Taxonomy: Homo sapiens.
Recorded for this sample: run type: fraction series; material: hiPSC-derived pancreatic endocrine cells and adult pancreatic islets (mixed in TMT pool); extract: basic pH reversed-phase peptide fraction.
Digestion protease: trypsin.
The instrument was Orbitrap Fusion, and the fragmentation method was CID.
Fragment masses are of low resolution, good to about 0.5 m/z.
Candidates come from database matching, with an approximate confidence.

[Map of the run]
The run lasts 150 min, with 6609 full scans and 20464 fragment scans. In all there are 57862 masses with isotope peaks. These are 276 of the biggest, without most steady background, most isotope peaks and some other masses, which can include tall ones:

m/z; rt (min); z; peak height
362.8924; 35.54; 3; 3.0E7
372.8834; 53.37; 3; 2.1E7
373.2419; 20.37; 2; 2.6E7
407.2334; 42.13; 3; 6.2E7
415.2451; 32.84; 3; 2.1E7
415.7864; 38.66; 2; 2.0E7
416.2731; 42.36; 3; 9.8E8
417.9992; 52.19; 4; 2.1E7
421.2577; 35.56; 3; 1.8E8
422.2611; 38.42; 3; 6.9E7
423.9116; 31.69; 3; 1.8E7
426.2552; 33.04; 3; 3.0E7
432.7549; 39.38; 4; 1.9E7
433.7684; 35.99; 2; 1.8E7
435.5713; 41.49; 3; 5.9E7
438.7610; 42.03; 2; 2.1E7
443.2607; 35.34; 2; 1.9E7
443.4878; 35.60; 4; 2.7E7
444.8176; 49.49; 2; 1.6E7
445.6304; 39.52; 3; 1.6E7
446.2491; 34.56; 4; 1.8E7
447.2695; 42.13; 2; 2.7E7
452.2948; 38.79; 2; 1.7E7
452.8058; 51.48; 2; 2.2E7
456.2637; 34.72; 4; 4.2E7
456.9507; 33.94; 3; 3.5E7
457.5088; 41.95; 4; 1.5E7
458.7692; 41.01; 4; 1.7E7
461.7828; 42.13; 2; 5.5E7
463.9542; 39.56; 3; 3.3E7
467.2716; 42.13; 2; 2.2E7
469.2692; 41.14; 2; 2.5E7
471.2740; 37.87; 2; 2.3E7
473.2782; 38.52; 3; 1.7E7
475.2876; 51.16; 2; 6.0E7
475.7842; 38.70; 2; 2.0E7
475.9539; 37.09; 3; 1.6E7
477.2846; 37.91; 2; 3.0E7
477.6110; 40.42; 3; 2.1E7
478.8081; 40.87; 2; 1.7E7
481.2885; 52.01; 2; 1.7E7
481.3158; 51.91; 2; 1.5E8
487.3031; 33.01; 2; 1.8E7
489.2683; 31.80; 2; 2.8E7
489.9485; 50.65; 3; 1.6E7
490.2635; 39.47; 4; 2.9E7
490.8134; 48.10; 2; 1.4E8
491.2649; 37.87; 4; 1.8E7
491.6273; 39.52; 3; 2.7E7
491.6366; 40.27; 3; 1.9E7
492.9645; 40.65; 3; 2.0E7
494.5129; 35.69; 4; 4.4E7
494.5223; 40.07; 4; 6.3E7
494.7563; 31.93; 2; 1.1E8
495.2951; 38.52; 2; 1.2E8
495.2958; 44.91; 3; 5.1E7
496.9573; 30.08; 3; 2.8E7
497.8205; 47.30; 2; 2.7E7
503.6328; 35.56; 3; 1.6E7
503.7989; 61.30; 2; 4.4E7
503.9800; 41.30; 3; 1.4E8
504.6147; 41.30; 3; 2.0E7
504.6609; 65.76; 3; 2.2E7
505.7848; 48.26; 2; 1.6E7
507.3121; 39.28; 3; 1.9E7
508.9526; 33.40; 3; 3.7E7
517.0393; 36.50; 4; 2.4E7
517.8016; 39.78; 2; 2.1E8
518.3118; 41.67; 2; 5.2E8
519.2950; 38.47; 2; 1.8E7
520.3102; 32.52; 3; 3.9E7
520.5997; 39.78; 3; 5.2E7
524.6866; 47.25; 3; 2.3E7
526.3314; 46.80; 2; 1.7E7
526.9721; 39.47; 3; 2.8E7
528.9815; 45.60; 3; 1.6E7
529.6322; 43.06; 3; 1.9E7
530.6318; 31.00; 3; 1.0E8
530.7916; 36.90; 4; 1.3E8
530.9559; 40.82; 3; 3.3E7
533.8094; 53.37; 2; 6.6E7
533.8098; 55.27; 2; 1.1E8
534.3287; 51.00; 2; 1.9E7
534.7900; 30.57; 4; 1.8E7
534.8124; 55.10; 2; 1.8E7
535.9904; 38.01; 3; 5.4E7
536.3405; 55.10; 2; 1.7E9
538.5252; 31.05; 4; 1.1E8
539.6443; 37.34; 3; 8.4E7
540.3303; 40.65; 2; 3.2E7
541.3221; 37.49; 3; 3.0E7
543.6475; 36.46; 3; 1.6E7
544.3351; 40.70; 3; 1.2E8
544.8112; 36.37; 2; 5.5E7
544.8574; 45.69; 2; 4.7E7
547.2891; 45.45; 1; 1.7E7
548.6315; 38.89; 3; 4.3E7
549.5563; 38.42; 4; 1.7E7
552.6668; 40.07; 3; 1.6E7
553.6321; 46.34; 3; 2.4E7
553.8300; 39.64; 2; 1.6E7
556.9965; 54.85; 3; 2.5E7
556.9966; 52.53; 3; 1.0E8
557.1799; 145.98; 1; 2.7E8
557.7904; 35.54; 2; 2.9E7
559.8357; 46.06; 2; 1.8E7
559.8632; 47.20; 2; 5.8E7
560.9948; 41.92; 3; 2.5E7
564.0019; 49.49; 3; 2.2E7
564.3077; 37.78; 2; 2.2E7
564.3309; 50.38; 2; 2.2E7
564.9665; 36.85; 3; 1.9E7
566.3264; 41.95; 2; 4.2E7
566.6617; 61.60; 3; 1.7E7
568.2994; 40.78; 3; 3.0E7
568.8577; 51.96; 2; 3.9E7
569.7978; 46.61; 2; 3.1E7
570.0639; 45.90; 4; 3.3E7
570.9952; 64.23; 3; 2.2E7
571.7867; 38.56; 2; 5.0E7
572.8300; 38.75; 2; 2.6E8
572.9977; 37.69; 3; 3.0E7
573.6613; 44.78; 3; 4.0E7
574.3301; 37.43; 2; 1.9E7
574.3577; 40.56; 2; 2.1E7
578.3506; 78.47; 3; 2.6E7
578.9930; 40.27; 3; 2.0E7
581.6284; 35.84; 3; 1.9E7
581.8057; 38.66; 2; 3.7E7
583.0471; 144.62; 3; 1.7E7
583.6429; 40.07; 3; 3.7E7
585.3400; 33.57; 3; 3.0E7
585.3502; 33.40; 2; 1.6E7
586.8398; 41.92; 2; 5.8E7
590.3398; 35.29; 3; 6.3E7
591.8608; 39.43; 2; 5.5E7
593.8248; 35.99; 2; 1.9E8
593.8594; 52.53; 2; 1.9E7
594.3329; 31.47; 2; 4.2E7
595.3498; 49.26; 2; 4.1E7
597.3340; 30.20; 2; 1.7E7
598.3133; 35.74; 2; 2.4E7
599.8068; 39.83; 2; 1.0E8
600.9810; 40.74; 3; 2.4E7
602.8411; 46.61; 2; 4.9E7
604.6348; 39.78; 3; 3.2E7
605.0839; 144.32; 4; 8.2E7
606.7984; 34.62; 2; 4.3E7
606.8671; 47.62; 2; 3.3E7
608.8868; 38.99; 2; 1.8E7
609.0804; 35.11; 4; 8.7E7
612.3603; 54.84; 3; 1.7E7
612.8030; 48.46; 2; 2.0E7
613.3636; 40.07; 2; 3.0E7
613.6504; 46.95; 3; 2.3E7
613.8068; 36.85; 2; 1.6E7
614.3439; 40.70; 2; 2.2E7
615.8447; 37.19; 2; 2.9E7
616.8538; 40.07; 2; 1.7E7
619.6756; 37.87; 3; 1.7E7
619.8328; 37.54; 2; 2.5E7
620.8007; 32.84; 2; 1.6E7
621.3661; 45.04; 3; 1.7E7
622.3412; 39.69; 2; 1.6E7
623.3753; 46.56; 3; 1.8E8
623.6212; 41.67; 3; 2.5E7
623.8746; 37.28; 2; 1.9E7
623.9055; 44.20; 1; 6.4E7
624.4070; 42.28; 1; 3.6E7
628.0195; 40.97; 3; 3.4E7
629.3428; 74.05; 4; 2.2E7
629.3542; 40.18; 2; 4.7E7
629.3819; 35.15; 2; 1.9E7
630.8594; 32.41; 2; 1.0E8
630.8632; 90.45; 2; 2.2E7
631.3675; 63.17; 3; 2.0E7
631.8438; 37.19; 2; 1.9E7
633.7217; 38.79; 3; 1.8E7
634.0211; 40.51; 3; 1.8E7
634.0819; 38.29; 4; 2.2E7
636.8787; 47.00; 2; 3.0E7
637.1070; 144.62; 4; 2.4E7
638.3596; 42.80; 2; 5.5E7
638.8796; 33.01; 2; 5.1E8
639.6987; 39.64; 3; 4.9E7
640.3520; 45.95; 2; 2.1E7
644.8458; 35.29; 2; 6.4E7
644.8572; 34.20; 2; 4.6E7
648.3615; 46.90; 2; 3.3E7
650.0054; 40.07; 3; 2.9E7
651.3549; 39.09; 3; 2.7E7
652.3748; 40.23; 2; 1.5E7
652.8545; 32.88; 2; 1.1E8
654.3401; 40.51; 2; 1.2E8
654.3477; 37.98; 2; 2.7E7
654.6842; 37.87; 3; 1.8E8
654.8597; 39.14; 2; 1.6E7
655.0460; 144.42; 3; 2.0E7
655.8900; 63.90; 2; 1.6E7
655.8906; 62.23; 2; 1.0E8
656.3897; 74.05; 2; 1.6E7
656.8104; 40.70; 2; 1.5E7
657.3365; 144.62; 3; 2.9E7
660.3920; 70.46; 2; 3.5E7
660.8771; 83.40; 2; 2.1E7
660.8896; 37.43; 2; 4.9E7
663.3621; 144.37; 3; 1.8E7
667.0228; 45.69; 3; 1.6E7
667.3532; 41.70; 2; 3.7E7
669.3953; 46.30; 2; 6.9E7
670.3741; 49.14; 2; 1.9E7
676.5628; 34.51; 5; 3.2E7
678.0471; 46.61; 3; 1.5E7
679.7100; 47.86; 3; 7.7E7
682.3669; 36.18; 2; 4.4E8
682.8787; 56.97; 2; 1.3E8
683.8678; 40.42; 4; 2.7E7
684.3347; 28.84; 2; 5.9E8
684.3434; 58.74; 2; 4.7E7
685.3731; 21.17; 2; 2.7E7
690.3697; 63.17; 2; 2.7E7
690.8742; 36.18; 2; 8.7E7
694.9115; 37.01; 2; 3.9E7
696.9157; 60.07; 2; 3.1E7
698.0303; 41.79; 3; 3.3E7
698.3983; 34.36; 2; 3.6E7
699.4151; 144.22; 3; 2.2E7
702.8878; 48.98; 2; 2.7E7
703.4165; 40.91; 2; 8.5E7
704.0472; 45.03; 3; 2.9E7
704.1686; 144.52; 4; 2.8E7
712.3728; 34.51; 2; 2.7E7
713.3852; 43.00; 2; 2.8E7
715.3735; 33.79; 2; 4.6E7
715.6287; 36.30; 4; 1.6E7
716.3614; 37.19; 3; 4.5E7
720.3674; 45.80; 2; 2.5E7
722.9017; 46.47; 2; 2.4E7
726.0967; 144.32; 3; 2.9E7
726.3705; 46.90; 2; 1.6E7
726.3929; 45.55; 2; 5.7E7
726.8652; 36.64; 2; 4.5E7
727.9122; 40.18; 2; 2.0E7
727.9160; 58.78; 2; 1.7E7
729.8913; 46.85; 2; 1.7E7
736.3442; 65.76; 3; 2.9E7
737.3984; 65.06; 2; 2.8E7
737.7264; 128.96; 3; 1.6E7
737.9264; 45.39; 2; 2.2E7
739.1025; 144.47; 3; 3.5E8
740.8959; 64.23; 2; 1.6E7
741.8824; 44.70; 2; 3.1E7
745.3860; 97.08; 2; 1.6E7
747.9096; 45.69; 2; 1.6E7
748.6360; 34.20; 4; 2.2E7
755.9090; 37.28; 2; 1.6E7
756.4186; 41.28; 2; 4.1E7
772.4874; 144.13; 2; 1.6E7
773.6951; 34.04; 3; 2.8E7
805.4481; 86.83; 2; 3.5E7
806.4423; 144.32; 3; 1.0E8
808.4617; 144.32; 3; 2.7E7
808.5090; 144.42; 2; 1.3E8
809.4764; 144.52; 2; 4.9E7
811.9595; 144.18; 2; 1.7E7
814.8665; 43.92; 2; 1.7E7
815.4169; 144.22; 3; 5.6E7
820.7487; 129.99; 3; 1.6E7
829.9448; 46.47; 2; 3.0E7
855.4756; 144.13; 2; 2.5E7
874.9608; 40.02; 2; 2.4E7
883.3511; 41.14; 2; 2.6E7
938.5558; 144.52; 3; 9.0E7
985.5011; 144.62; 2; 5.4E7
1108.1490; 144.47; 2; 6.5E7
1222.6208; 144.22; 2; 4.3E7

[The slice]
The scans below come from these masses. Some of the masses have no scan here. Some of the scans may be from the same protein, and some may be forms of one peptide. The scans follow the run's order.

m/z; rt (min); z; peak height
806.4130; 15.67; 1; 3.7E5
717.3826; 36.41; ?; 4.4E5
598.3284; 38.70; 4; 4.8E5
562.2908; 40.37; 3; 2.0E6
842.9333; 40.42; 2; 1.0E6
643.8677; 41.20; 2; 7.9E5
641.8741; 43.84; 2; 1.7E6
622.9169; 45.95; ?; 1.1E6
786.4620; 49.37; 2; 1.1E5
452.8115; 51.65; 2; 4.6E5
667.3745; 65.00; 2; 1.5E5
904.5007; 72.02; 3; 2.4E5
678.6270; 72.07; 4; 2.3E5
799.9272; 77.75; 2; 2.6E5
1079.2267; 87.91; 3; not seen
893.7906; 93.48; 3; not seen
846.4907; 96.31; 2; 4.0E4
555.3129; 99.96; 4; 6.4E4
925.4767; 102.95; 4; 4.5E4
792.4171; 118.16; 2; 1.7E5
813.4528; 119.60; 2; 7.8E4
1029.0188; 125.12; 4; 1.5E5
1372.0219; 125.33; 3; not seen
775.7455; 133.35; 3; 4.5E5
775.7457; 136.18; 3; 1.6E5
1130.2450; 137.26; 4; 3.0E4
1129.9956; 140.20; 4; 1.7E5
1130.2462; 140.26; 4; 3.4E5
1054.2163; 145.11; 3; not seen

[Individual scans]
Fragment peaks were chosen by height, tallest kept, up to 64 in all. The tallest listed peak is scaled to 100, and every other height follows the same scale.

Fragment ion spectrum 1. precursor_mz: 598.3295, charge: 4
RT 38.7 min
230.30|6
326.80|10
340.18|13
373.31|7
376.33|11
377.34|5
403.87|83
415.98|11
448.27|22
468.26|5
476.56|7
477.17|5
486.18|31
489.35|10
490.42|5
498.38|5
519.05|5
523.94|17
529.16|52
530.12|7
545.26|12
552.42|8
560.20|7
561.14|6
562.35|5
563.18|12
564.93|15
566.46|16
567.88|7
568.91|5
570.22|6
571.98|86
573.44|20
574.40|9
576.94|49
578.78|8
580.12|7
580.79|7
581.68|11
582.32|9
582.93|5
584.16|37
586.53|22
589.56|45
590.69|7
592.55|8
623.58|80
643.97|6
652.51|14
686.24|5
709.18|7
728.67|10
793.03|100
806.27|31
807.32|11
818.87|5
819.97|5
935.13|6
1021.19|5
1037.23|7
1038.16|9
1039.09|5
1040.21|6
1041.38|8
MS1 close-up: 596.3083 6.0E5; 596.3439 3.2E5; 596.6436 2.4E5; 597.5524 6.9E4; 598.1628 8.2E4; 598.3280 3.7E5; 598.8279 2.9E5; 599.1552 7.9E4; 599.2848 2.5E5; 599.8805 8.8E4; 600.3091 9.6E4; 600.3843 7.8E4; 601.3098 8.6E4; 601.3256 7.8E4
First choice: [+229.1629]-GHGRPAAAVAQPLEPGPGPPER [leaning]
Source protein: BTB/POZ domain-containing protein KCTD2 (KCTD2, Q14681), if the peptide is right
Fragment assignments:
m/z 326.80: y6 2+
m/z 415.98: b11 3+
m/z 448.27: b12 3+
m/z 468.26: y9 2+
m/z 486.18: b13 3+
m/z 498.38: y4
m/z 523.94: b9 2+
m/z 529.16: b14 3+
m/z 573.44: y11 2+
m/z 623.58: b11 2+
m/z 652.51: y6
m/z 728.67: b13 2+
m/z 793.03: b14 2+
m/z 806.27: y8
m/z 807.32: y8 M+1

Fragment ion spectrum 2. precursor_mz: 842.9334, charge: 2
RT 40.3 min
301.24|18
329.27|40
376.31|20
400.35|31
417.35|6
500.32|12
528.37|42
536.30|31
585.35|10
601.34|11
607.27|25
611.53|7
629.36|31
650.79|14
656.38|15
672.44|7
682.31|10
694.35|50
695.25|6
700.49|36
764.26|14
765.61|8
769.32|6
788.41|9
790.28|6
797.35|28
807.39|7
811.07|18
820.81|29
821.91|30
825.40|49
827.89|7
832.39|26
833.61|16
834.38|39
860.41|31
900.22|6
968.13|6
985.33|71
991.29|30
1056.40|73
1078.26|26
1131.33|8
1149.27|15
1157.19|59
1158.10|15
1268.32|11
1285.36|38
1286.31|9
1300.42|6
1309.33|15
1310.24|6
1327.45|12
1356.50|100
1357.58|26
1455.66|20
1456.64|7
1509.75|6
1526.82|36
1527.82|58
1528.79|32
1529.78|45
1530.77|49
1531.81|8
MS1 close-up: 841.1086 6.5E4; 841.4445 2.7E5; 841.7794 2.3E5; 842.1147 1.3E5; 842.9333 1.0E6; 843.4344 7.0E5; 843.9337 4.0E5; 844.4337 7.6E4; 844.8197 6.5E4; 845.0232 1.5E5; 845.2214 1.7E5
First choice: [+229.1629]-VAQTAC[+57.0215]MSAC[+57.0215]K[+229.1629] [confident]
Source protein: Exocyst complex component 6B (EXOC6B, Q9Y2D4)
Fragment assignments:
m/z 301.24: a1
m/z 329.27: b1
m/z 376.31: y1
m/z 400.35: b2
m/z 500.32: a3
m/z 528.37: b3
m/z 536.30: y2
m/z 601.34: a4
m/z 607.27: y3
m/z 611.53: b4-H2O
m/z 629.36: b4
m/z 672.44: a5
m/z 682.31: b5-H2O
m/z 694.35: y4
m/z 695.25: y4 M+1
m/z 700.49: b5
m/z 807.39: y5-H2O
m/z 825.40: y5
m/z 832.39: a6
m/z 834.38: precursor-H2O 2+
m/z 860.41: b6
m/z 985.33: y6
m/z 991.29: b7
m/z 1056.40: y7
m/z 1078.26: b8
m/z 1131.33: b9-H2O
m/z 1157.19: y8
m/z 1158.10: y8 M+1
m/z 1285.36: y9
m/z 1286.31: y9 M+1
m/z 1309.33: b10
m/z 1310.24: b10 M+1
m/z 1356.50: y10
m/z 1357.58: y10 M+1

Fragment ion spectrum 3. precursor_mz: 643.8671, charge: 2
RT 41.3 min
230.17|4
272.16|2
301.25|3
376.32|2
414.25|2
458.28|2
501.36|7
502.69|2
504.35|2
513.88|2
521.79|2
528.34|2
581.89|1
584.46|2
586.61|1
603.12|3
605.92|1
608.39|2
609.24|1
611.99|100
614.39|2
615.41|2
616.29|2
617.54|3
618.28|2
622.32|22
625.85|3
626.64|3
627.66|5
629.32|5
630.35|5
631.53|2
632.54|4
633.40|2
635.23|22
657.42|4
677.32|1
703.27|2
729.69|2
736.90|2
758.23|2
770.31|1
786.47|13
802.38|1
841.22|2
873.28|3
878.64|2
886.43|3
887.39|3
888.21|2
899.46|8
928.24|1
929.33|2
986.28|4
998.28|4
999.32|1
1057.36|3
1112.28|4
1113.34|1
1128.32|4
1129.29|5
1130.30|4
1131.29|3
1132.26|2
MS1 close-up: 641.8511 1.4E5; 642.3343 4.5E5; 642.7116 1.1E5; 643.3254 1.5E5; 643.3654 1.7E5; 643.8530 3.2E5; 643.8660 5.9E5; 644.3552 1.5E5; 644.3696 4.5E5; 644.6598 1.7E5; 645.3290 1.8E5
First choice: [+229.1629]-ALNEEIVNR [confident]
Source protein: Microtubule-actin cross-linking factor 1, isoforms 1/2/3/4/5 (MACF1, Q9UPN3)
Fragment assignments:
m/z 301.25: b1
m/z 414.25: b2
m/z 501.36: y4
m/z 528.34: b3
m/z 629.32: a4
m/z 630.35: y5
m/z 631.53: y5 M+1
m/z 657.42: b4
m/z 786.47: b5
m/z 873.28: y7
m/z 899.46: b6

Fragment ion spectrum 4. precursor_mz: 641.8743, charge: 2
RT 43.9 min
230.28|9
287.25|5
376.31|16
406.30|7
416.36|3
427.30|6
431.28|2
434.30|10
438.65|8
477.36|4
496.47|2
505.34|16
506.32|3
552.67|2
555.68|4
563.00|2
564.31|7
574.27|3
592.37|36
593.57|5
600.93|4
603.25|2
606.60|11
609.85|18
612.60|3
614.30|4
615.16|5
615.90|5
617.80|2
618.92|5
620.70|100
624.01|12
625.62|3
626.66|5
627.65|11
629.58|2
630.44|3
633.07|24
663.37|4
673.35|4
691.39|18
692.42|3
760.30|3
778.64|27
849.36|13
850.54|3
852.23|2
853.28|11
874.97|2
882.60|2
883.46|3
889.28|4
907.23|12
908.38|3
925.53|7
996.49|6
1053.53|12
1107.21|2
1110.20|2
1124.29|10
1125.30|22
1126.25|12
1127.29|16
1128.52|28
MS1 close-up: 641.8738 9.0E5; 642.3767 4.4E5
First choice: [+229.1629]-GFASVSEK[+229.1629] [confident]
Source protein: Dynein axonemal assembly factor 10 (DNAAF10, Q96MX6)
Fragment assignments:
m/z 287.25: b1
m/z 376.31: y1
m/z 406.30: a2
m/z 434.30: b2
m/z 477.36: a3
m/z 505.34: b3 or y2
m/z 564.31: a4
m/z 592.37: y3 or b4
m/z 633.07: precursor-H2O 2+
m/z 691.39: b5 or y4
m/z 778.64: y5 or b6
m/z 996.49: y7

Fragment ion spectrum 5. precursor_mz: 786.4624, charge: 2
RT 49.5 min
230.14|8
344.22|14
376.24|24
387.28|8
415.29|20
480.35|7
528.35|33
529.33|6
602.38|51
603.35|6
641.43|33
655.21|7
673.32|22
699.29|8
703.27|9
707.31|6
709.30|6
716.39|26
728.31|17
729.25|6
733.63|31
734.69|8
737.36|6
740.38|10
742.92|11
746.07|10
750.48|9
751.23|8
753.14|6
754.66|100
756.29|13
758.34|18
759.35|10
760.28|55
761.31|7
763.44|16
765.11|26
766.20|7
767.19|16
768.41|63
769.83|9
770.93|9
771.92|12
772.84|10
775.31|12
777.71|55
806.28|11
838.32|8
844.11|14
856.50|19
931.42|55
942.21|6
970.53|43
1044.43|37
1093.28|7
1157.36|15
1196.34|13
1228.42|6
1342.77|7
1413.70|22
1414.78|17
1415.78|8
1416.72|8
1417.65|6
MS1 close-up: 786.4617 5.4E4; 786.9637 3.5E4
First choice: [+229.1629]-NALLSQNPEK[+229.1629] [confident]
Source protein: 55 kDa erythrocyte membrane protein (MPP1, Q00013)
Fragment assignments:
m/z 344.22: b1
m/z 376.24: y1
m/z 387.28: a2
m/z 415.29: b2
m/z 528.35: b3
m/z 529.33: b3 M+1
m/z 602.38: y3
m/z 603.35: y3 M+1
m/z 641.43: b4
m/z 699.29: y4-NH3
m/z 716.39: y4
m/z 728.31: b5
m/z 729.25: b5 M+1
m/z 777.71: precursor-H2O 2+
m/z 856.50: b6
m/z 931.42: y6
m/z 970.53: b7
m/z 1044.43: y7

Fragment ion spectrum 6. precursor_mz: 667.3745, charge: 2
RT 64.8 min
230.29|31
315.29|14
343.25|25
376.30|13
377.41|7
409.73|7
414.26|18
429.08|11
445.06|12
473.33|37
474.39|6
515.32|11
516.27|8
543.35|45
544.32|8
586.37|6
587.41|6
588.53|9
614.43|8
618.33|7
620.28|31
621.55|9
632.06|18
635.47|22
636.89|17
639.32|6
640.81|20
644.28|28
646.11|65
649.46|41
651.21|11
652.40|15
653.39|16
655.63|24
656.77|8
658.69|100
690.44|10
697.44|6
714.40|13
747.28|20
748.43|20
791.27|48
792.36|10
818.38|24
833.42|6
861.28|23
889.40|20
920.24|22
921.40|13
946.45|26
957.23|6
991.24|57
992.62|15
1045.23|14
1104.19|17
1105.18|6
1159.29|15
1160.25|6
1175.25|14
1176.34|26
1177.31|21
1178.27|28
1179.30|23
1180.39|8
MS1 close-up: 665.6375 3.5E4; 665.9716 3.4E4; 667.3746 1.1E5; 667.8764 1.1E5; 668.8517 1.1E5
First choice: [+229.1629]-LAEFGAAGVNR [confident]
Source protein: Radical S-adenosyl methionine domain-containing protein 1, mitochondrial (RSAD1, Q9HA92)
Fragment assignments:
m/z 315.29: a1
m/z 343.25: b1
m/z 414.26: b2
m/z 445.06: y4
m/z 515.32: a3
m/z 543.35: b3
m/z 544.32: b3 M+1
m/z 587.41: y6
m/z 644.28: y7
m/z 658.69: precursor-H2O 2+
m/z 690.44: b4
m/z 747.28: b5
m/z 791.27: y8
m/z 792.36: y8 M+1
m/z 818.38: b6
m/z 889.40: b7
m/z 920.24: y9
m/z 921.40: y9 M+1
m/z 946.45: b8
m/z 991.24: y10

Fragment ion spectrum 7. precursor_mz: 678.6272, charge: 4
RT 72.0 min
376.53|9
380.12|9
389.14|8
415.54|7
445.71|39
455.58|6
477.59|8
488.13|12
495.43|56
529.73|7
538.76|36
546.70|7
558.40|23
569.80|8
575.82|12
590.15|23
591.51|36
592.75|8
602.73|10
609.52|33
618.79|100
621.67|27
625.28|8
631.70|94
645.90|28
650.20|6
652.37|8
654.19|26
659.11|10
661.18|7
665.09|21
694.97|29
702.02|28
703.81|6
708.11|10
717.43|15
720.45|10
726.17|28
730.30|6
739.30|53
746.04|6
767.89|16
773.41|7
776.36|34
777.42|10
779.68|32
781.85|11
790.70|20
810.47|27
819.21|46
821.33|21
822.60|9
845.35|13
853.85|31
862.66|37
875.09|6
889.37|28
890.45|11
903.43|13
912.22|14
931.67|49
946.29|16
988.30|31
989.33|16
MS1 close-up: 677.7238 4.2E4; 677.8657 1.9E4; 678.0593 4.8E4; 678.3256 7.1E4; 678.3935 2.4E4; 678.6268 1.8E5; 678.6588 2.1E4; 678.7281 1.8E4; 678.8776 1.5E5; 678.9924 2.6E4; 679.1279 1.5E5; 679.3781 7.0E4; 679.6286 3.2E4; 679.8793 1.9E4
First choice: [+229.1629]-MSQSIIVSGESGAGK[+229.1629]TENTK[+229.1629] [confident]
Source protein: Unconventional myosin-VI (MYO6, Q9UM54)
Fragment assignments:
m/z 591.51: y3
m/z 631.70: b10 2+
m/z 720.45: y4
m/z 726.17: y10 2+
m/z 739.30: b13 2+
m/z 776.36: b5
m/z 777.42: b5 M+1
m/z 790.70: y11 2+
m/z 819.21: y12 2+
m/z 821.33: y5
m/z 862.66: y13 2+
m/z 889.37: b6
m/z 890.45: b6 M+1
m/z 912.22: y14 2+
m/z 946.29: b15 2+
m/z 988.30: b7
m/z 989.33: b7 M+1

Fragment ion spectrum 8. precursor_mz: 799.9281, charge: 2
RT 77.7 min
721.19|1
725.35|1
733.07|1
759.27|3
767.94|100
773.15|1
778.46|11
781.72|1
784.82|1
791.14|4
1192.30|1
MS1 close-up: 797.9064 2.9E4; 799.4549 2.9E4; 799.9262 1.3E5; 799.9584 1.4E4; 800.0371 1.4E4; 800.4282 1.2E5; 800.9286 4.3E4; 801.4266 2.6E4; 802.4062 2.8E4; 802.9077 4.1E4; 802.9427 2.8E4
First choice: [+229.1629]-LC[+57.0215]MSLM[+15.9949]QNK[+229.1629] [tentative]; alternatively [+229.1629]-LC[+57.0215]M[+15.9949]SLMQNK[+229.1629] [doubtful]
The doubt is over which residue is modified.
Source protein: 26S proteasome non-ATPase regulatory subunit 1 (PSMD1, Q99460), if the peptide is right
Fragment assignments for the leading candidate:
m/z 791.14: precursor-H2O 2+

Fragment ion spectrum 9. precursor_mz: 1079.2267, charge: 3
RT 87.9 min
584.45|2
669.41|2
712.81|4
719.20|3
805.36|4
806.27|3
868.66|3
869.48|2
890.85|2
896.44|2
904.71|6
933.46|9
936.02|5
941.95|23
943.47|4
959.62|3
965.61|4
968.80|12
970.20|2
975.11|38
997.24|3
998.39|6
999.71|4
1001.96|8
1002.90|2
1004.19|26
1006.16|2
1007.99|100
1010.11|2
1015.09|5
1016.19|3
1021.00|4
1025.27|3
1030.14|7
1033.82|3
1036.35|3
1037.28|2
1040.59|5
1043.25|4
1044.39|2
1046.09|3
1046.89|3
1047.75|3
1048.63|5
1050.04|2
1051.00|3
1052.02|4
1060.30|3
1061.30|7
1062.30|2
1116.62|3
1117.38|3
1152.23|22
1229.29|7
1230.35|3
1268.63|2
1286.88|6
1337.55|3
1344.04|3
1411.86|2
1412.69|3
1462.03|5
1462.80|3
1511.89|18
First choice: [+229.1629]-RVASGPSPGEGISPQSAQAPQAPGDNHVVPV [confident]
Source protein: Major vault protein (MVP, Q14764)
Fragment assignments:
m/z 933.46: y9
m/z 941.95: b27 3+
m/z 968.80: b18 2+ or b28-H2O 3+
m/z 975.11: b28 3+
m/z 1004.19: y10
m/z 1007.99: b29 3+
m/z 1152.23: b22 2+
m/z 1268.63: y26 2+
m/z 1337.55: b12

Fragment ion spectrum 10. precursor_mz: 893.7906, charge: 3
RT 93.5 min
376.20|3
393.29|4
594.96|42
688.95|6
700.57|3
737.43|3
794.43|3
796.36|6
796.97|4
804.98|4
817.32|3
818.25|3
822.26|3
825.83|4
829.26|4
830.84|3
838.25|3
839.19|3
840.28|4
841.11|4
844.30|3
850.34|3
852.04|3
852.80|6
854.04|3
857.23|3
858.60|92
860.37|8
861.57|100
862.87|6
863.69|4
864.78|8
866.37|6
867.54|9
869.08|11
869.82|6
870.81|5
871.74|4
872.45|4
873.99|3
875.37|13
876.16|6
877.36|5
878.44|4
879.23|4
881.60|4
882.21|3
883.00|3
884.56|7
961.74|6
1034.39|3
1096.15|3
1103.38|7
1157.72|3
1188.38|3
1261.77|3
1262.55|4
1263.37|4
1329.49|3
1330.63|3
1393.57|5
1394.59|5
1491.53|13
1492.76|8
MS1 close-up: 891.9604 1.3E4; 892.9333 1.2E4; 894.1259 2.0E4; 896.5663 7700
First choice: [+229.1629]-EDLNC[+57.0215]QEEEDPMNK[+229.1629]LK[+229.1629] [fairly confident]
Source protein: Eukaryotic translation initiation factor 3 subunit G (EIF3G, O75821)
Fragment assignments:
m/z 376.20: y1
m/z 594.96: y6 2+
m/z 688.95: b9 2+
m/z 860.37: b12 2+
m/z 861.57: b5
m/z 1096.15: b14 2+
m/z 1491.53: b10

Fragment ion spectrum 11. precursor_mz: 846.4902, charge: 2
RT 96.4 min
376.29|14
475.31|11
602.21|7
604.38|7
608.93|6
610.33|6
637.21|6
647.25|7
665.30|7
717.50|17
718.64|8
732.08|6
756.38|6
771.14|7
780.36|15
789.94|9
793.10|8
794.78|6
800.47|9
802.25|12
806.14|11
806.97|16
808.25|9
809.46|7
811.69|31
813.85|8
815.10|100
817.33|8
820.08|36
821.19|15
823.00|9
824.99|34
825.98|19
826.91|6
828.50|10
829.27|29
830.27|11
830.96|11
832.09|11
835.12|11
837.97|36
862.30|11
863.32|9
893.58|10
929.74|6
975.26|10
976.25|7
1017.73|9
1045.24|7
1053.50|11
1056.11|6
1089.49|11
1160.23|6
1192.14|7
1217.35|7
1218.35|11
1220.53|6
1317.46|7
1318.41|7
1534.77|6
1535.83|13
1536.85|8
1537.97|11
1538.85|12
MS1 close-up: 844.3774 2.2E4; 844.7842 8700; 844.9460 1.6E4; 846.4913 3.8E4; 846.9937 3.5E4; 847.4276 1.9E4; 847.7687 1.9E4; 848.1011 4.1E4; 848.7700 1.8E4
First choice: [+229.1629]-TAMNSQILEVK[+229.1629] [fairly confident]
Source protein: Zinc finger protein 292 (ZNF292, O60281)
Fragment assignments:
m/z 376.29: y1
m/z 475.31: y2
m/z 604.38: y3
m/z 647.25: b4
m/z 717.50: y4
m/z 718.64: y4 M+1
m/z 862.30: b6
m/z 975.26: b7
m/z 976.25: b7 M+1

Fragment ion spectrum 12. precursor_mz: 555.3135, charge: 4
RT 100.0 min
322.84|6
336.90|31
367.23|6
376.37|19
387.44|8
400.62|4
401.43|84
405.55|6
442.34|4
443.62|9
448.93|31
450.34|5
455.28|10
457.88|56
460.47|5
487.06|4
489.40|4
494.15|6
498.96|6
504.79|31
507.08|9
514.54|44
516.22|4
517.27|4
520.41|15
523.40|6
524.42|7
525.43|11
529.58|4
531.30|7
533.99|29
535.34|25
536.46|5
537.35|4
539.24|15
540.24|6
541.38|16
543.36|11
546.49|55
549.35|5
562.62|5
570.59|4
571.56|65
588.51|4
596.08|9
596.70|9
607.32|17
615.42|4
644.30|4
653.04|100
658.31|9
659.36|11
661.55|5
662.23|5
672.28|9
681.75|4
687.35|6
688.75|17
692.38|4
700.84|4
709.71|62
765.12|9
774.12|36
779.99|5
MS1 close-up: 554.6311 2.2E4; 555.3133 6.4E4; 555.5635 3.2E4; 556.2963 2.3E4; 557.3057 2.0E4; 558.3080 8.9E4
First choice: [+229.1629]-ASFHELYNMYK[+229.1629]K[+229.1629] [confident]
Source protein: Unconventional myosin-VI (MYO6, Q9UM54)
Fragment assignments:
m/z 336.90: b4 2+
m/z 376.37: y1
m/z 401.43: b5 2+
m/z 448.93: y3 2+ or b6-H2O 2+
m/z 457.88: b6 2+
m/z 514.54: y4 2+
m/z 535.34: b3
m/z 536.46: b3 M+1
m/z 539.24: b7 2+
m/z 571.56: y5 2+
m/z 596.70: b8 2+
m/z 653.04: y6 2+
m/z 672.28: b4
m/z 709.71: y7 2+
m/z 765.12: y8-H2O 2+
m/z 774.12: y8 2+

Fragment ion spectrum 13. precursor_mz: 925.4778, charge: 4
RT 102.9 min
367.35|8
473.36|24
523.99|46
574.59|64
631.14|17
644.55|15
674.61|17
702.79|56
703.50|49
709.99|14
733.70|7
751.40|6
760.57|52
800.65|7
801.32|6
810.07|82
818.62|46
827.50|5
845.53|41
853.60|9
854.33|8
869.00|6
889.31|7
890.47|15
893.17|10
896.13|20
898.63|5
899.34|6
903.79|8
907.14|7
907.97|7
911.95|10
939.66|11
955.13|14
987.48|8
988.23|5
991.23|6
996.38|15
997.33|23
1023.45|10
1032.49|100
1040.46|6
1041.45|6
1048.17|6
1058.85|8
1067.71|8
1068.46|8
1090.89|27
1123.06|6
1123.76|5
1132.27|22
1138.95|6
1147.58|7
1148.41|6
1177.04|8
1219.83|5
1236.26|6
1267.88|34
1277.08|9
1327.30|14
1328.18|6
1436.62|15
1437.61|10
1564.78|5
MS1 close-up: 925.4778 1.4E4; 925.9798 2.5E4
First choice: [+229.1629]-IC[+57.0215]EEETGSTSIQAADSTAVN[+0.9840]GSITPTDK[+229.1629]K[+229.1629] [fairly confident]
Source protein: Cytokine-like nuclear factor N-PAC (GLYR1, Q49A26)
Fragment assignments:
m/z 367.35: y2 2+
m/z 523.99: y5 2+
m/z 574.59: y6 2+
m/z 631.14: y7 2+
m/z 674.61: y8 2+
m/z 702.79: y9 2+
m/z 733.70: y2
m/z 760.57: y10 2+
m/z 810.07: y11 2+
m/z 818.62: b13 2+
m/z 854.33: b14 2+
m/z 890.47: b5
m/z 896.13: y13 2+
m/z 903.79: y23 3+
m/z 939.66: y14 2+
m/z 955.13: b16 2+
m/z 997.33: y15 2+
m/z 1023.45: y26 3+ or y16-H2O 2+
m/z 1032.49: y16 2+
m/z 1068.46: y17 2+
m/z 1090.89: b19 2+
m/z 1123.06: y18-H2O 2+
m/z 1132.27: y18 2+
m/z 1138.95: b20-H2O 2+
m/z 1147.58: y6
m/z 1177.04: b21 2+
m/z 1267.88: b23-H2O 2+
m/z 1277.08: b23 2+
m/z 1327.30: b24 2+
m/z 1436.62: b11
m/z 1437.61: b11 M+1
m/z 1564.78: b12

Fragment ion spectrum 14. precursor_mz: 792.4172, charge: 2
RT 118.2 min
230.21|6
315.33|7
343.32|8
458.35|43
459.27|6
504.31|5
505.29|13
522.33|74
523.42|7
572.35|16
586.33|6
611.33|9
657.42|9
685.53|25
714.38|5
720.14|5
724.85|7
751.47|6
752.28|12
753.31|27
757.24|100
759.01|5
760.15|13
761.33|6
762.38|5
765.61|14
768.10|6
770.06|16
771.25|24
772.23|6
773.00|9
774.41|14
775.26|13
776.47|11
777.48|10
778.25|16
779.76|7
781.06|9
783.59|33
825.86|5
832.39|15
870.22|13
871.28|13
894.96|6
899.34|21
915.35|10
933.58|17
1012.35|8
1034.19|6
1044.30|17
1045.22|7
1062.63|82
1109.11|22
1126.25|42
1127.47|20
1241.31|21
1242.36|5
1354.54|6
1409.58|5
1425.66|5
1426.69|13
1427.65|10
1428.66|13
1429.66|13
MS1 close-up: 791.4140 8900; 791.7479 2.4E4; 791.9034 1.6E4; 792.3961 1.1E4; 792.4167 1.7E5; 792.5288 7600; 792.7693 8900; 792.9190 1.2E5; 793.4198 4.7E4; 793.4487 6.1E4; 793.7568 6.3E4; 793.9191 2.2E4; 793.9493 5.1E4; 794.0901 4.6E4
First choice: [+229.1629]-IDNIFTEPYSR [confident]
Source protein: Zinc finger MYM-type protein 4 (ZMYM4, Q5VZL5)
Fragment assignments:
m/z 315.33: a1
m/z 343.32: b1
m/z 458.35: b2
m/z 459.27: b2 M+1
m/z 504.31: y4-H2O
m/z 505.29: y4-NH3
m/z 522.33: y4
m/z 523.42: y4 M+1
m/z 572.35: b3
m/z 657.42: a4
m/z 685.53: b4
m/z 752.28: y6
m/z 783.59: precursor-H2O 2+
m/z 832.39: b5
m/z 899.34: y7
m/z 933.58: b6
m/z 1012.35: y8
m/z 1062.63: b7
m/z 1126.25: y9
m/z 1409.58: b10

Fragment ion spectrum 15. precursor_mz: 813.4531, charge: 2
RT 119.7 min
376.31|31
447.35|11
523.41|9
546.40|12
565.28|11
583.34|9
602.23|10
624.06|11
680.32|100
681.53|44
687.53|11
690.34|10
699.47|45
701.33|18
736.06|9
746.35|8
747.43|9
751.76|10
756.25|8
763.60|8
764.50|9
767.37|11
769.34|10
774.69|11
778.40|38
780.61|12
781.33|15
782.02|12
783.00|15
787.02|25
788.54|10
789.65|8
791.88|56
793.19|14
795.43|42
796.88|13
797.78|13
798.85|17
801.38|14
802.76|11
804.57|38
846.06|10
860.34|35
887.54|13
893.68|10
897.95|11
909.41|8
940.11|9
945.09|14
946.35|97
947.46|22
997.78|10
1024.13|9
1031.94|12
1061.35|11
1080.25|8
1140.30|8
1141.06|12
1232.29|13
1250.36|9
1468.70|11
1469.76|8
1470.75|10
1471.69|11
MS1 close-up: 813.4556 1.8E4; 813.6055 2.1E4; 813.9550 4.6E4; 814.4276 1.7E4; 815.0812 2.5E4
First choice: [+229.1629]-GMFN[+0.9840]SALEVAK[+229.1629] [confident]
Source protein: Ribosome biogenesis protein BMS1 homolog (BMS1, Q14692)
Fragment assignments:
m/z 376.31: y1
m/z 447.35: y2
m/z 546.40: y3
m/z 565.28: b3
m/z 680.32: b4
m/z 767.37: b5
m/z 788.54: y5
m/z 804.57: precursor-H2O 2+
m/z 946.35: y7
m/z 947.46: y7 M+1

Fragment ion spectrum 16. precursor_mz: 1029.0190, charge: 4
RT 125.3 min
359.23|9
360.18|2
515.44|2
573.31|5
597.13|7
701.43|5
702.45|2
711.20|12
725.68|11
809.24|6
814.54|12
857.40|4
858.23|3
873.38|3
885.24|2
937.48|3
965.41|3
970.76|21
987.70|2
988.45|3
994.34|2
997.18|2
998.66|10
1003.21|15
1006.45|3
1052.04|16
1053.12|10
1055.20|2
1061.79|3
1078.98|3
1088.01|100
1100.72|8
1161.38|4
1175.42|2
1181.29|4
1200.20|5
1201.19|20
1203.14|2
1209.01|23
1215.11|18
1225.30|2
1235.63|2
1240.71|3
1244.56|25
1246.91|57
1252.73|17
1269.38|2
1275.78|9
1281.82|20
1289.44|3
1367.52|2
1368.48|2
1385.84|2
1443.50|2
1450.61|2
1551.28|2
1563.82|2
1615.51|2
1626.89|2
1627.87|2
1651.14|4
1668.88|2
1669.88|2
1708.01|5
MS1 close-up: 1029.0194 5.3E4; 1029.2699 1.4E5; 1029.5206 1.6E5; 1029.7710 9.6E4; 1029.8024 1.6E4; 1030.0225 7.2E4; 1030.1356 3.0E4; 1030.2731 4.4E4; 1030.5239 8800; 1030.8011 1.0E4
First choice: [+229.1629]-EK[+229.1629]EPSYPMPVQETQAPESPGENSEQALQTLSPR [confident]
Source protein: Mitochondrial antiviral-signaling protein (MAVS, Q7Z434)
Fragment assignments:
m/z 359.23: y3 or b1
m/z 573.31: y5
m/z 597.13: b6 2+
m/z 701.43: y6
m/z 702.45: y6 M+1
m/z 711.20: b8 2+
m/z 809.24: b10 2+
m/z 814.54: y7
m/z 857.40: y16 2+
m/z 937.48: b12 2+
m/z 970.76: y18 2+
m/z 1052.04: b14 2+
m/z 1088.01: b15 2+
m/z 1244.56: b18 2+
m/z 1252.73: y32 3+
m/z 1626.89: y15
m/z 1627.87: y15 M+1

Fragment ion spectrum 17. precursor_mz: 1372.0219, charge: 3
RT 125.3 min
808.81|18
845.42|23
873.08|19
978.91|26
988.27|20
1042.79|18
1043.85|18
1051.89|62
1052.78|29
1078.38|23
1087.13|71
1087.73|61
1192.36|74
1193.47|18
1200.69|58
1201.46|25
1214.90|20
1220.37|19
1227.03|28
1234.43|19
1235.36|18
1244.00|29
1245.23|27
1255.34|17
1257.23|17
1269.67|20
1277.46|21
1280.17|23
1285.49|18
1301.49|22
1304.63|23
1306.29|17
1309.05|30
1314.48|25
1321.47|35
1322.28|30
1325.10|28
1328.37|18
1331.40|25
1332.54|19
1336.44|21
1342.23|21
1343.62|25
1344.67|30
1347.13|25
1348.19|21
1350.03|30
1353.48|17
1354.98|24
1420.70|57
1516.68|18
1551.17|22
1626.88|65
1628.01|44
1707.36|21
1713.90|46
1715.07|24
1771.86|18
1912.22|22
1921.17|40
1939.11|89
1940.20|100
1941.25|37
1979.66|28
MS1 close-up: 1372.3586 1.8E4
First choice: [+229.1629]-EK[+229.1629]EPSYPMPVQETQAPESPGENSEQALQTLSPR selected as M+1 [fairly confident]
Source protein: Mitochondrial antiviral-signaling protein (MAVS, Q7Z434)
Fragment assignments:
m/z 845.42: b3
m/z 873.08: b11 2+
m/z 988.27: b13 2+
m/z 1051.89: b14 2+
m/z 1087.73: b15 2+
m/z 1200.69: b17 2+
m/z 1321.47: b20 2+
m/z 1343.62: y12
m/z 1347.13: y25 2+
m/z 1420.70: b8
m/z 1551.17: b24 2+
m/z 1626.88: y15
m/z 1628.01: y15 M+1
m/z 1713.90: y16
m/z 1715.07: y16 M+1

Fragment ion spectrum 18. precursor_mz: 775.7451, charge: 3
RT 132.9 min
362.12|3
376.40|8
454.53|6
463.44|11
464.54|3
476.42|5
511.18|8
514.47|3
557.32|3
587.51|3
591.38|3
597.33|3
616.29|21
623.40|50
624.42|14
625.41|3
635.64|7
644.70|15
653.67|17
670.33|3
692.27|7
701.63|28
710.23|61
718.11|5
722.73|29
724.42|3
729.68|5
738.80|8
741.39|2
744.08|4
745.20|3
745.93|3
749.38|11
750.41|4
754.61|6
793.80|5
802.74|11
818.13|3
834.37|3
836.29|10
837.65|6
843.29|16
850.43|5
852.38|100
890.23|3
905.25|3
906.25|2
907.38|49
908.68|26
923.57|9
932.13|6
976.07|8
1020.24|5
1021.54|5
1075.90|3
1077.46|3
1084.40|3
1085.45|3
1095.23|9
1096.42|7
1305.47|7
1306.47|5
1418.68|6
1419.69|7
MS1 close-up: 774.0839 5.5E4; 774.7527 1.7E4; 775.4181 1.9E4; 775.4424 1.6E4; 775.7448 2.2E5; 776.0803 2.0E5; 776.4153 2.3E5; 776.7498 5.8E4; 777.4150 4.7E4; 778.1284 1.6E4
First choice: [+229.1629]-VFDGTSSN[+0.9840]GPLLGQVC[+57.0215]SK[+229.1629] [fairly confident]
Source protein: CUB and zona pellucida-like domain-containing protein 1 (CUZD1, Q86UP6)
Fragment assignments:
m/z 376.40: y1
m/z 463.44: y2
m/z 464.54: y2 M+1
m/z 476.42: b2
m/z 511.18: y7 2+
m/z 591.38: b3
m/z 616.29: y9 2+
m/z 623.40: y3
m/z 624.42: y3 M+1
m/z 644.70: y10 2+ or b11-H2O 2+
m/z 653.67: b11 2+
m/z 710.23: b12 2+
m/z 749.38: b5
m/z 750.41: b5 M+1
m/z 802.74: b14 2+
m/z 836.29: b6
m/z 843.29: b15-H2O 2+
m/z 850.43: y5
m/z 852.38: b15 2+
m/z 907.38: y6
m/z 923.57: b7
m/z 932.13: b16 2+
m/z 1021.54: b8-NH3
m/z 1418.68: b12

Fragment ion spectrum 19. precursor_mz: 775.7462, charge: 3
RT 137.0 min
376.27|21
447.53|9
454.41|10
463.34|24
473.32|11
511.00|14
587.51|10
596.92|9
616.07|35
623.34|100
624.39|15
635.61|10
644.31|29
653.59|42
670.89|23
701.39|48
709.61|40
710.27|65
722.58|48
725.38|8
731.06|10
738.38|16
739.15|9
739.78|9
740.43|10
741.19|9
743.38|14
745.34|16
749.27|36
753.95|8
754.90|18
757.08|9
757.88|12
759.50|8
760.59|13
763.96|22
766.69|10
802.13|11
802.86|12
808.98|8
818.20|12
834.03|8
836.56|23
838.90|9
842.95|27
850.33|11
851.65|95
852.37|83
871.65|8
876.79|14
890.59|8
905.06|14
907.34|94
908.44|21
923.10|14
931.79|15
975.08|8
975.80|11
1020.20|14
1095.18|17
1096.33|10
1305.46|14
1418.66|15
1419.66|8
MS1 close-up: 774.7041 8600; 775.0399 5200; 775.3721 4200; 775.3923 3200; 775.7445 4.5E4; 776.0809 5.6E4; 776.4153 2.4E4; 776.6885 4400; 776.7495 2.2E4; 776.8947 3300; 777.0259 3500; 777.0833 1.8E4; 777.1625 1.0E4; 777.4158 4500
Same precursor as scan 18, but 4 min later. The peaks in common include that scan's b12 2+, b14 2+, y1, y2, y3, y5, y6 and y9 2+.
First choice: [+229.1629]-VFDGTSSN[+0.9840]GPLLGQVC[+57.0215]SK[+229.1629] [fairly confident]
Source protein: CUB and zona pellucida-like domain-containing protein 1 (CUZD1, Q86UP6)
Fragment assignments:
m/z 376.27: y1
m/z 454.41: y6 2+
m/z 463.34: y2
m/z 596.92: b10 2+
m/z 616.07: y9 2+
m/z 623.34: y3
m/z 624.39: y3 M+1
m/z 644.31: y10 2+ or b11-H2O 2+
m/z 653.59: b11 2+
m/z 710.27: b12 2+
m/z 722.58: y4
m/z 738.38: b13 2+
m/z 745.34: y12 2+
m/z 749.27: b5
m/z 802.86: b14 2+
m/z 836.56: b6
m/z 842.95: b15-H2O 2+
m/z 850.33: y5
m/z 851.65: b15 2+
m/z 907.34: y6
m/z 908.44: y6 M+1
m/z 923.10: b16-H2O 2+
m/z 975.80: b17 2+
m/z 1305.46: b11
m/z 1418.66: b12
m/z 1419.66: b12 M+1

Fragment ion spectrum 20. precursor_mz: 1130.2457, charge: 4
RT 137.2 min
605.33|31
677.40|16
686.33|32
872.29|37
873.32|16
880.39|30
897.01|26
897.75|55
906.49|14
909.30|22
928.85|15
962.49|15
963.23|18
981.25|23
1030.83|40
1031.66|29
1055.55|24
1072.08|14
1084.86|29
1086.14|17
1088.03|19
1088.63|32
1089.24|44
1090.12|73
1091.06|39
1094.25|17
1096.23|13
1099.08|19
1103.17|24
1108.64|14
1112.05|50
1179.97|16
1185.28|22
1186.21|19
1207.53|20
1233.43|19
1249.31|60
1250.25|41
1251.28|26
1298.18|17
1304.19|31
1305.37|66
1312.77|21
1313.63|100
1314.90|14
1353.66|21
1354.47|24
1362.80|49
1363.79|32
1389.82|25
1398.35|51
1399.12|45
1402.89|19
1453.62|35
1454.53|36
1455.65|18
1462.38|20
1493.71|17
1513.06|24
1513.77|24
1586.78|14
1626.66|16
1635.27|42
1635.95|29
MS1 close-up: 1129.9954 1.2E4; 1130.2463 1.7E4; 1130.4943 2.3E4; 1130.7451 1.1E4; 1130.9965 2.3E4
First choice: [+229.1629]-LQSGAWGC[+57.0215]C[+57.0215]PFTQAVC[+57.0215]C[+57.0215]EDHIHC[+57.0215]C[+57.0215]PAGFTC[+57.0215]DTQK[+229.1629] selected as M+1 [leaning]; alternatively [+229.1629]-LQSGAWGC[+57.0215]C[+57.0215]PFTQ[+0.9840]AVC[+57.0215]C[+57.0215]EDHIHC[+57.0215]C[+57.0215]PAGFTC[+57.0215]DTQK[+229.1629] [doubtful]
A deamidated peptide is hard to tell from a heavier isotope of the unmodified one.
Source protein: Progranulin (GRN, P28799)
Fragment assignments for the leading candidate:
m/z 605.33: y3
m/z 677.40: y10 2+
m/z 686.33: b5
m/z 872.29: b6
m/z 873.32: b6 M+1
m/z 880.39: y5
m/z 962.49: y14 2+
m/z 981.25: y6
m/z 1030.83: y15 2+
m/z 1055.55: b24 3+
m/z 1088.63: y16 2+
m/z 1089.24: b8
m/z 1090.12: y25 3+
m/z 1185.28: y8
m/z 1186.21: y8 M+1
m/z 1233.43: y18 2+
m/z 1249.31: b9
m/z 1250.25: b9 M+1
m/z 1312.77: y19 2+
m/z 1353.66: y10 or y20-H2O 2+
m/z 1362.80: y20 2+
m/z 1398.35: y21 2+
m/z 1462.38: y22 2+
m/z 1493.71: b11 or b23-H2O 2+
m/z 1513.06: y23 2+
m/z 1513.77: y11

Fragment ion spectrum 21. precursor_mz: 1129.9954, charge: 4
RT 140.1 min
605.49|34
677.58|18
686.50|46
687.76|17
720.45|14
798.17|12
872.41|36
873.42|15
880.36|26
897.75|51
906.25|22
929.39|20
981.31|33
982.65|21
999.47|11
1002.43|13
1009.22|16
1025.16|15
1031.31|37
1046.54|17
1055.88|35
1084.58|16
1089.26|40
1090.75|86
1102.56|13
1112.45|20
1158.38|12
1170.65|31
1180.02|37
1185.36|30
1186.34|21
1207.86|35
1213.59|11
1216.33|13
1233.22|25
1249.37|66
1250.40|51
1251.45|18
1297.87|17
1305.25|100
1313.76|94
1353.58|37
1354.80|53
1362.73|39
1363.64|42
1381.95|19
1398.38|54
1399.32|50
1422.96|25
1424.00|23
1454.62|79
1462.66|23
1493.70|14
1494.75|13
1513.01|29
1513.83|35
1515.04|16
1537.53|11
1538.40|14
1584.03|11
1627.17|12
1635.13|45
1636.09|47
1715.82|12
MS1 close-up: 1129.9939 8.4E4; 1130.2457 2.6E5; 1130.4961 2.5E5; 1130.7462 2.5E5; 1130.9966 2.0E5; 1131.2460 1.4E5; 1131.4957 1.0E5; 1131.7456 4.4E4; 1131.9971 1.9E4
First choice: [+229.1629]-LQSGAWGC[+57.0215]C[+57.0215]PFTQAVC[+57.0215]C[+57.0215]EDHIHC[+57.0215]C[+57.0215]PAGFTC[+57.0215]DTQK[+229.1629] [confident]
Source protein: Progranulin (GRN, P28799)
Fragment assignments:
m/z 605.49: y3
m/z 677.58: y10 2+
m/z 686.50: b5
m/z 720.45: y4
m/z 872.41: b6
m/z 873.42: b6 M+1
m/z 880.36: y5
m/z 929.39: b7
m/z 981.31: y6
m/z 1185.36: y8
m/z 1186.34: y8 M+1
m/z 1233.22: y18 2+
m/z 1249.37: b9
m/z 1250.40: b9 M+1
m/z 1297.87: b20 2+
m/z 1353.58: y10
m/z 1362.73: y20 2+
m/z 1398.38: y21 2+
m/z 1422.96: b22 2+
m/z 1493.70: b11
m/z 1494.75: b11 M+1
m/z 1513.01: y23 2+
m/z 1513.83: y11
m/z 1635.13: y25 2+

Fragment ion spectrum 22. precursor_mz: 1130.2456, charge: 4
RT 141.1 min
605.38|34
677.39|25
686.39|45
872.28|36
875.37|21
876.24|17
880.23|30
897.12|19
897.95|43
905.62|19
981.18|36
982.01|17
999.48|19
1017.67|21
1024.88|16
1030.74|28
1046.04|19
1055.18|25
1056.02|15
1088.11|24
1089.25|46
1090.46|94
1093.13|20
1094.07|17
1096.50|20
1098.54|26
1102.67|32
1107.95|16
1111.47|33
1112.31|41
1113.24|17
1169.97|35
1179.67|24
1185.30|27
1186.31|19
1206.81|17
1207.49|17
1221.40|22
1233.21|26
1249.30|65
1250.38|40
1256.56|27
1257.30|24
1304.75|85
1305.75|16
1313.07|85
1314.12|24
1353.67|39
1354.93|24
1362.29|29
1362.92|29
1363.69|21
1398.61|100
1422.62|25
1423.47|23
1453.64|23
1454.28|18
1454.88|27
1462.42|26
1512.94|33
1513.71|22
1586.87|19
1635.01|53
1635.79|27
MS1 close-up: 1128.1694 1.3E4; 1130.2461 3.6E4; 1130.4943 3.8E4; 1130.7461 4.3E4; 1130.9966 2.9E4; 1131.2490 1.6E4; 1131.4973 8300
First choice: [+229.1629]-LQSGAWGC[+57.0215]C[+57.0215]PFTQAVC[+57.0215]C[+57.0215]EDHIHC[+57.0215]C[+57.0215]PAGFTC[+57.0215]DTQK[+229.1629] selected as M+1 [fairly confident]
Source protein: Progranulin (GRN, P28799)
Fragment assignments:
m/z 605.38: y3
m/z 677.39: y10 2+
m/z 686.39: b5
m/z 872.28: b6
m/z 880.23: y5
m/z 981.18: y6
m/z 982.01: y6 M+1
m/z 1030.74: y15 2+
m/z 1089.25: b8
m/z 1111.47: b26 3+
m/z 1185.30: y8
m/z 1186.31: y8 M+1
m/z 1221.40: a9
m/z 1233.21: y18 2+
m/z 1249.30: b9
m/z 1250.38: b9 M+1
m/z 1256.56: y9
m/z 1304.75: b31 3+
m/z 1313.07: y19 2+
m/z 1362.29: y20 2+
m/z 1422.62: b22 2+
m/z 1462.42: y22 2+
m/z 1512.94: y23 2+
m/z 1635.01: y25 2+

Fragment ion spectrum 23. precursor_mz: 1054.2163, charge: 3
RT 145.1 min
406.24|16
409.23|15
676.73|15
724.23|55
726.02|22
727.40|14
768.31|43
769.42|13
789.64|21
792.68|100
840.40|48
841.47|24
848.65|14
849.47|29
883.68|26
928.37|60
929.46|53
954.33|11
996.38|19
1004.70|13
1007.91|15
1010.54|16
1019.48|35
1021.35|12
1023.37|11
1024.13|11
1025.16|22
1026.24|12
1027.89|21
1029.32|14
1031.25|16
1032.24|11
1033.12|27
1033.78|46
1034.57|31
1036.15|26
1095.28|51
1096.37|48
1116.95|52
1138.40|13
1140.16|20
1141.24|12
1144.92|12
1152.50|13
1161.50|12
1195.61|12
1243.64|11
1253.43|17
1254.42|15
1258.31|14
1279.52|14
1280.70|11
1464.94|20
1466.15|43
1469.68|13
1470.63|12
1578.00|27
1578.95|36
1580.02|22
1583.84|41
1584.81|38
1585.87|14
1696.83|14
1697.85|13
First choice: [+229.1629]-IQLAC[+57.0215]LPPAGTILPNNYPC[+57.0215]YVTGWGR [fairly confident]
Source protein: Chymotrypsin-like elastase family member 2A (CELA2A, P08217) (or a close relative)
Fragment assignments:
m/z 789.64: b13 2+
m/z 792.68: y13 2+
m/z 848.65: y14 2+
m/z 928.37: b6
m/z 1033.78: b17 2+
m/z 1095.28: y9
m/z 1116.95: y20 2+
m/z 1243.64: b20 2+
m/z 1253.43: y22 2+
m/z 1258.31: y10
m/z 1464.94: b24 2+ or b12
m/z 1583.84: y13
m/z 1584.81: y13 M+1
m/z 1696.83: y14
m/z 1697.85: y14 M+1

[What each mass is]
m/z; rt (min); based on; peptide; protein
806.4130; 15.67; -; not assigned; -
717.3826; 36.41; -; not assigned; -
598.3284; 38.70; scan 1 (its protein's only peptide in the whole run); [+229.1629]-GHGRPAAAVAQPLEPGPGPPER (uncertain); KCTD2, if the peptide is right (rests on one peptide)
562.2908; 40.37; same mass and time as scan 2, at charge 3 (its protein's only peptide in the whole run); [+229.1629]-VAQTAC[+57.0215]MSAC[+57.0215]K[+229.1629]; EXOC6B (rests on one peptide)
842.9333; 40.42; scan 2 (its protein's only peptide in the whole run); [+229.1629]-VAQTAC[+57.0215]MSAC[+57.0215]K[+229.1629]; EXOC6B (rests on one peptide)
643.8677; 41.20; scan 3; [+229.1629]-ALNEEIVNR; MACF1
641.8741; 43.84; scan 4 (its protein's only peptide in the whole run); [+229.1629]-GFASVSEK[+229.1629]; DNAAF10 (rests on one peptide)
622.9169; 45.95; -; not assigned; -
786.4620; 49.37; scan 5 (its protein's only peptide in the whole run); [+229.1629]-NALLSQNPEK[+229.1629]; MPP1 (rests on one peptide)
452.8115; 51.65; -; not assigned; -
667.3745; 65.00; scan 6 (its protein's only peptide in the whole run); [+229.1629]-LAEFGAAGVNR; RSAD1 (rests on one peptide)
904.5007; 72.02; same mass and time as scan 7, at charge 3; [+229.1629]-MSQSIIVSGESGAGK[+229.1629]TENTK[+229.1629]; MYO6
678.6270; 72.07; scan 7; [+229.1629]-MSQSIIVSGESGAGK[+229.1629]TENTK[+229.1629]; MYO6
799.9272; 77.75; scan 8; [+229.1629]-LC[+57.0215]MSLM[+15.9949]QNK[+229.1629] (uncertain); PSMD1, if the peptide is right
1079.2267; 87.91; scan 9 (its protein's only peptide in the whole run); [+229.1629]-RVASGPSPGEGISPQSAQAPQAPGDNHVVPV; MVP (rests on one peptide)
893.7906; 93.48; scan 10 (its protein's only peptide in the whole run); [+229.1629]-EDLNC[+57.0215]QEEEDPMNK[+229.1629]LK[+229.1629]; EIF3G (rests on one peptide)
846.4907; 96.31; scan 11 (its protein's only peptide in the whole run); [+229.1629]-TAMNSQILEVK[+229.1629]; ZNF292 (rests on one peptide)
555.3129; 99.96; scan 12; [+229.1629]-ASFHELYNMYK[+229.1629]K[+229.1629]; MYO6
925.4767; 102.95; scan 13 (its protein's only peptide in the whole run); [+229.1629]-IC[+57.0215]EEETGSTSIQAADSTAVN[+0.9840]GSITPTDK[+229.1629]K[+229.1629]; GLYR1 (rests on one peptide)
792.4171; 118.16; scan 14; [+229.1629]-IDNIFTEPYSR; ZMYM4
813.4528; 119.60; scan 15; [+229.1629]-GMFN[+0.9840]SALEVAK[+229.1629]; BMS1
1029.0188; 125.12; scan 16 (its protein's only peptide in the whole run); [+229.1629]-EK[+229.1629]EPSYPMPVQETQAPESPGENSEQALQTLSPR; MAVS (rests on one peptide)
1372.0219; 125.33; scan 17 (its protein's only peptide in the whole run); [+229.1629]-EK[+229.1629]EPSYPMPVQETQAPESPGENSEQALQTLSPR selected as M+1; MAVS (rests on one peptide)
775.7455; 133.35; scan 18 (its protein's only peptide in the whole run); [+229.1629]-VFDGTSSN[+0.9840]GPLLGQVC[+57.0215]SK[+229.1629]; CUZD1 (rests on one peptide)
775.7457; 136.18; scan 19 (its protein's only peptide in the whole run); [+229.1629]-VFDGTSSN[+0.9840]GPLLGQVC[+57.0215]SK[+229.1629]; CUZD1 (rests on one peptide)
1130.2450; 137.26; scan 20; [+229.1629]-LQSGAWGC[+57.0215]C[+57.0215]PFTQAVC[+57.0215]C[+57.0215]EDHIHC[+57.0215]C[+57.0215]PAGFTC[+57.0215]DTQK[+229.1629] selected as M+1 (uncertain); GRN
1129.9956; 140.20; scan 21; [+229.1629]-LQSGAWGC[+57.0215]C[+57.0215]PFTQAVC[+57.0215]C[+57.0215]EDHIHC[+57.0215]C[+57.0215]PAGFTC[+57.0215]DTQK[+229.1629]; GRN
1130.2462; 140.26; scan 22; [+229.1629]-LQSGAWGC[+57.0215]C[+57.0215]PFTQAVC[+57.0215]C[+57.0215]EDHIHC[+57.0215]C[+57.0215]PAGFTC[+57.0215]DTQK[+229.1629] selected as M+1; GRN
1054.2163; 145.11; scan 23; [+229.1629]-IQLAC[+57.0215]LPPAGTILPNNYPC[+57.0215]YVTGWGR; CELA2A (or a close relative)

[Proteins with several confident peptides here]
- Scans 7 and 12: 2 peptides of Unconventional myosin-VI (MYO6, Q9UM54). These scans cover residues 143-162 and 709-720 of its 1294 residues.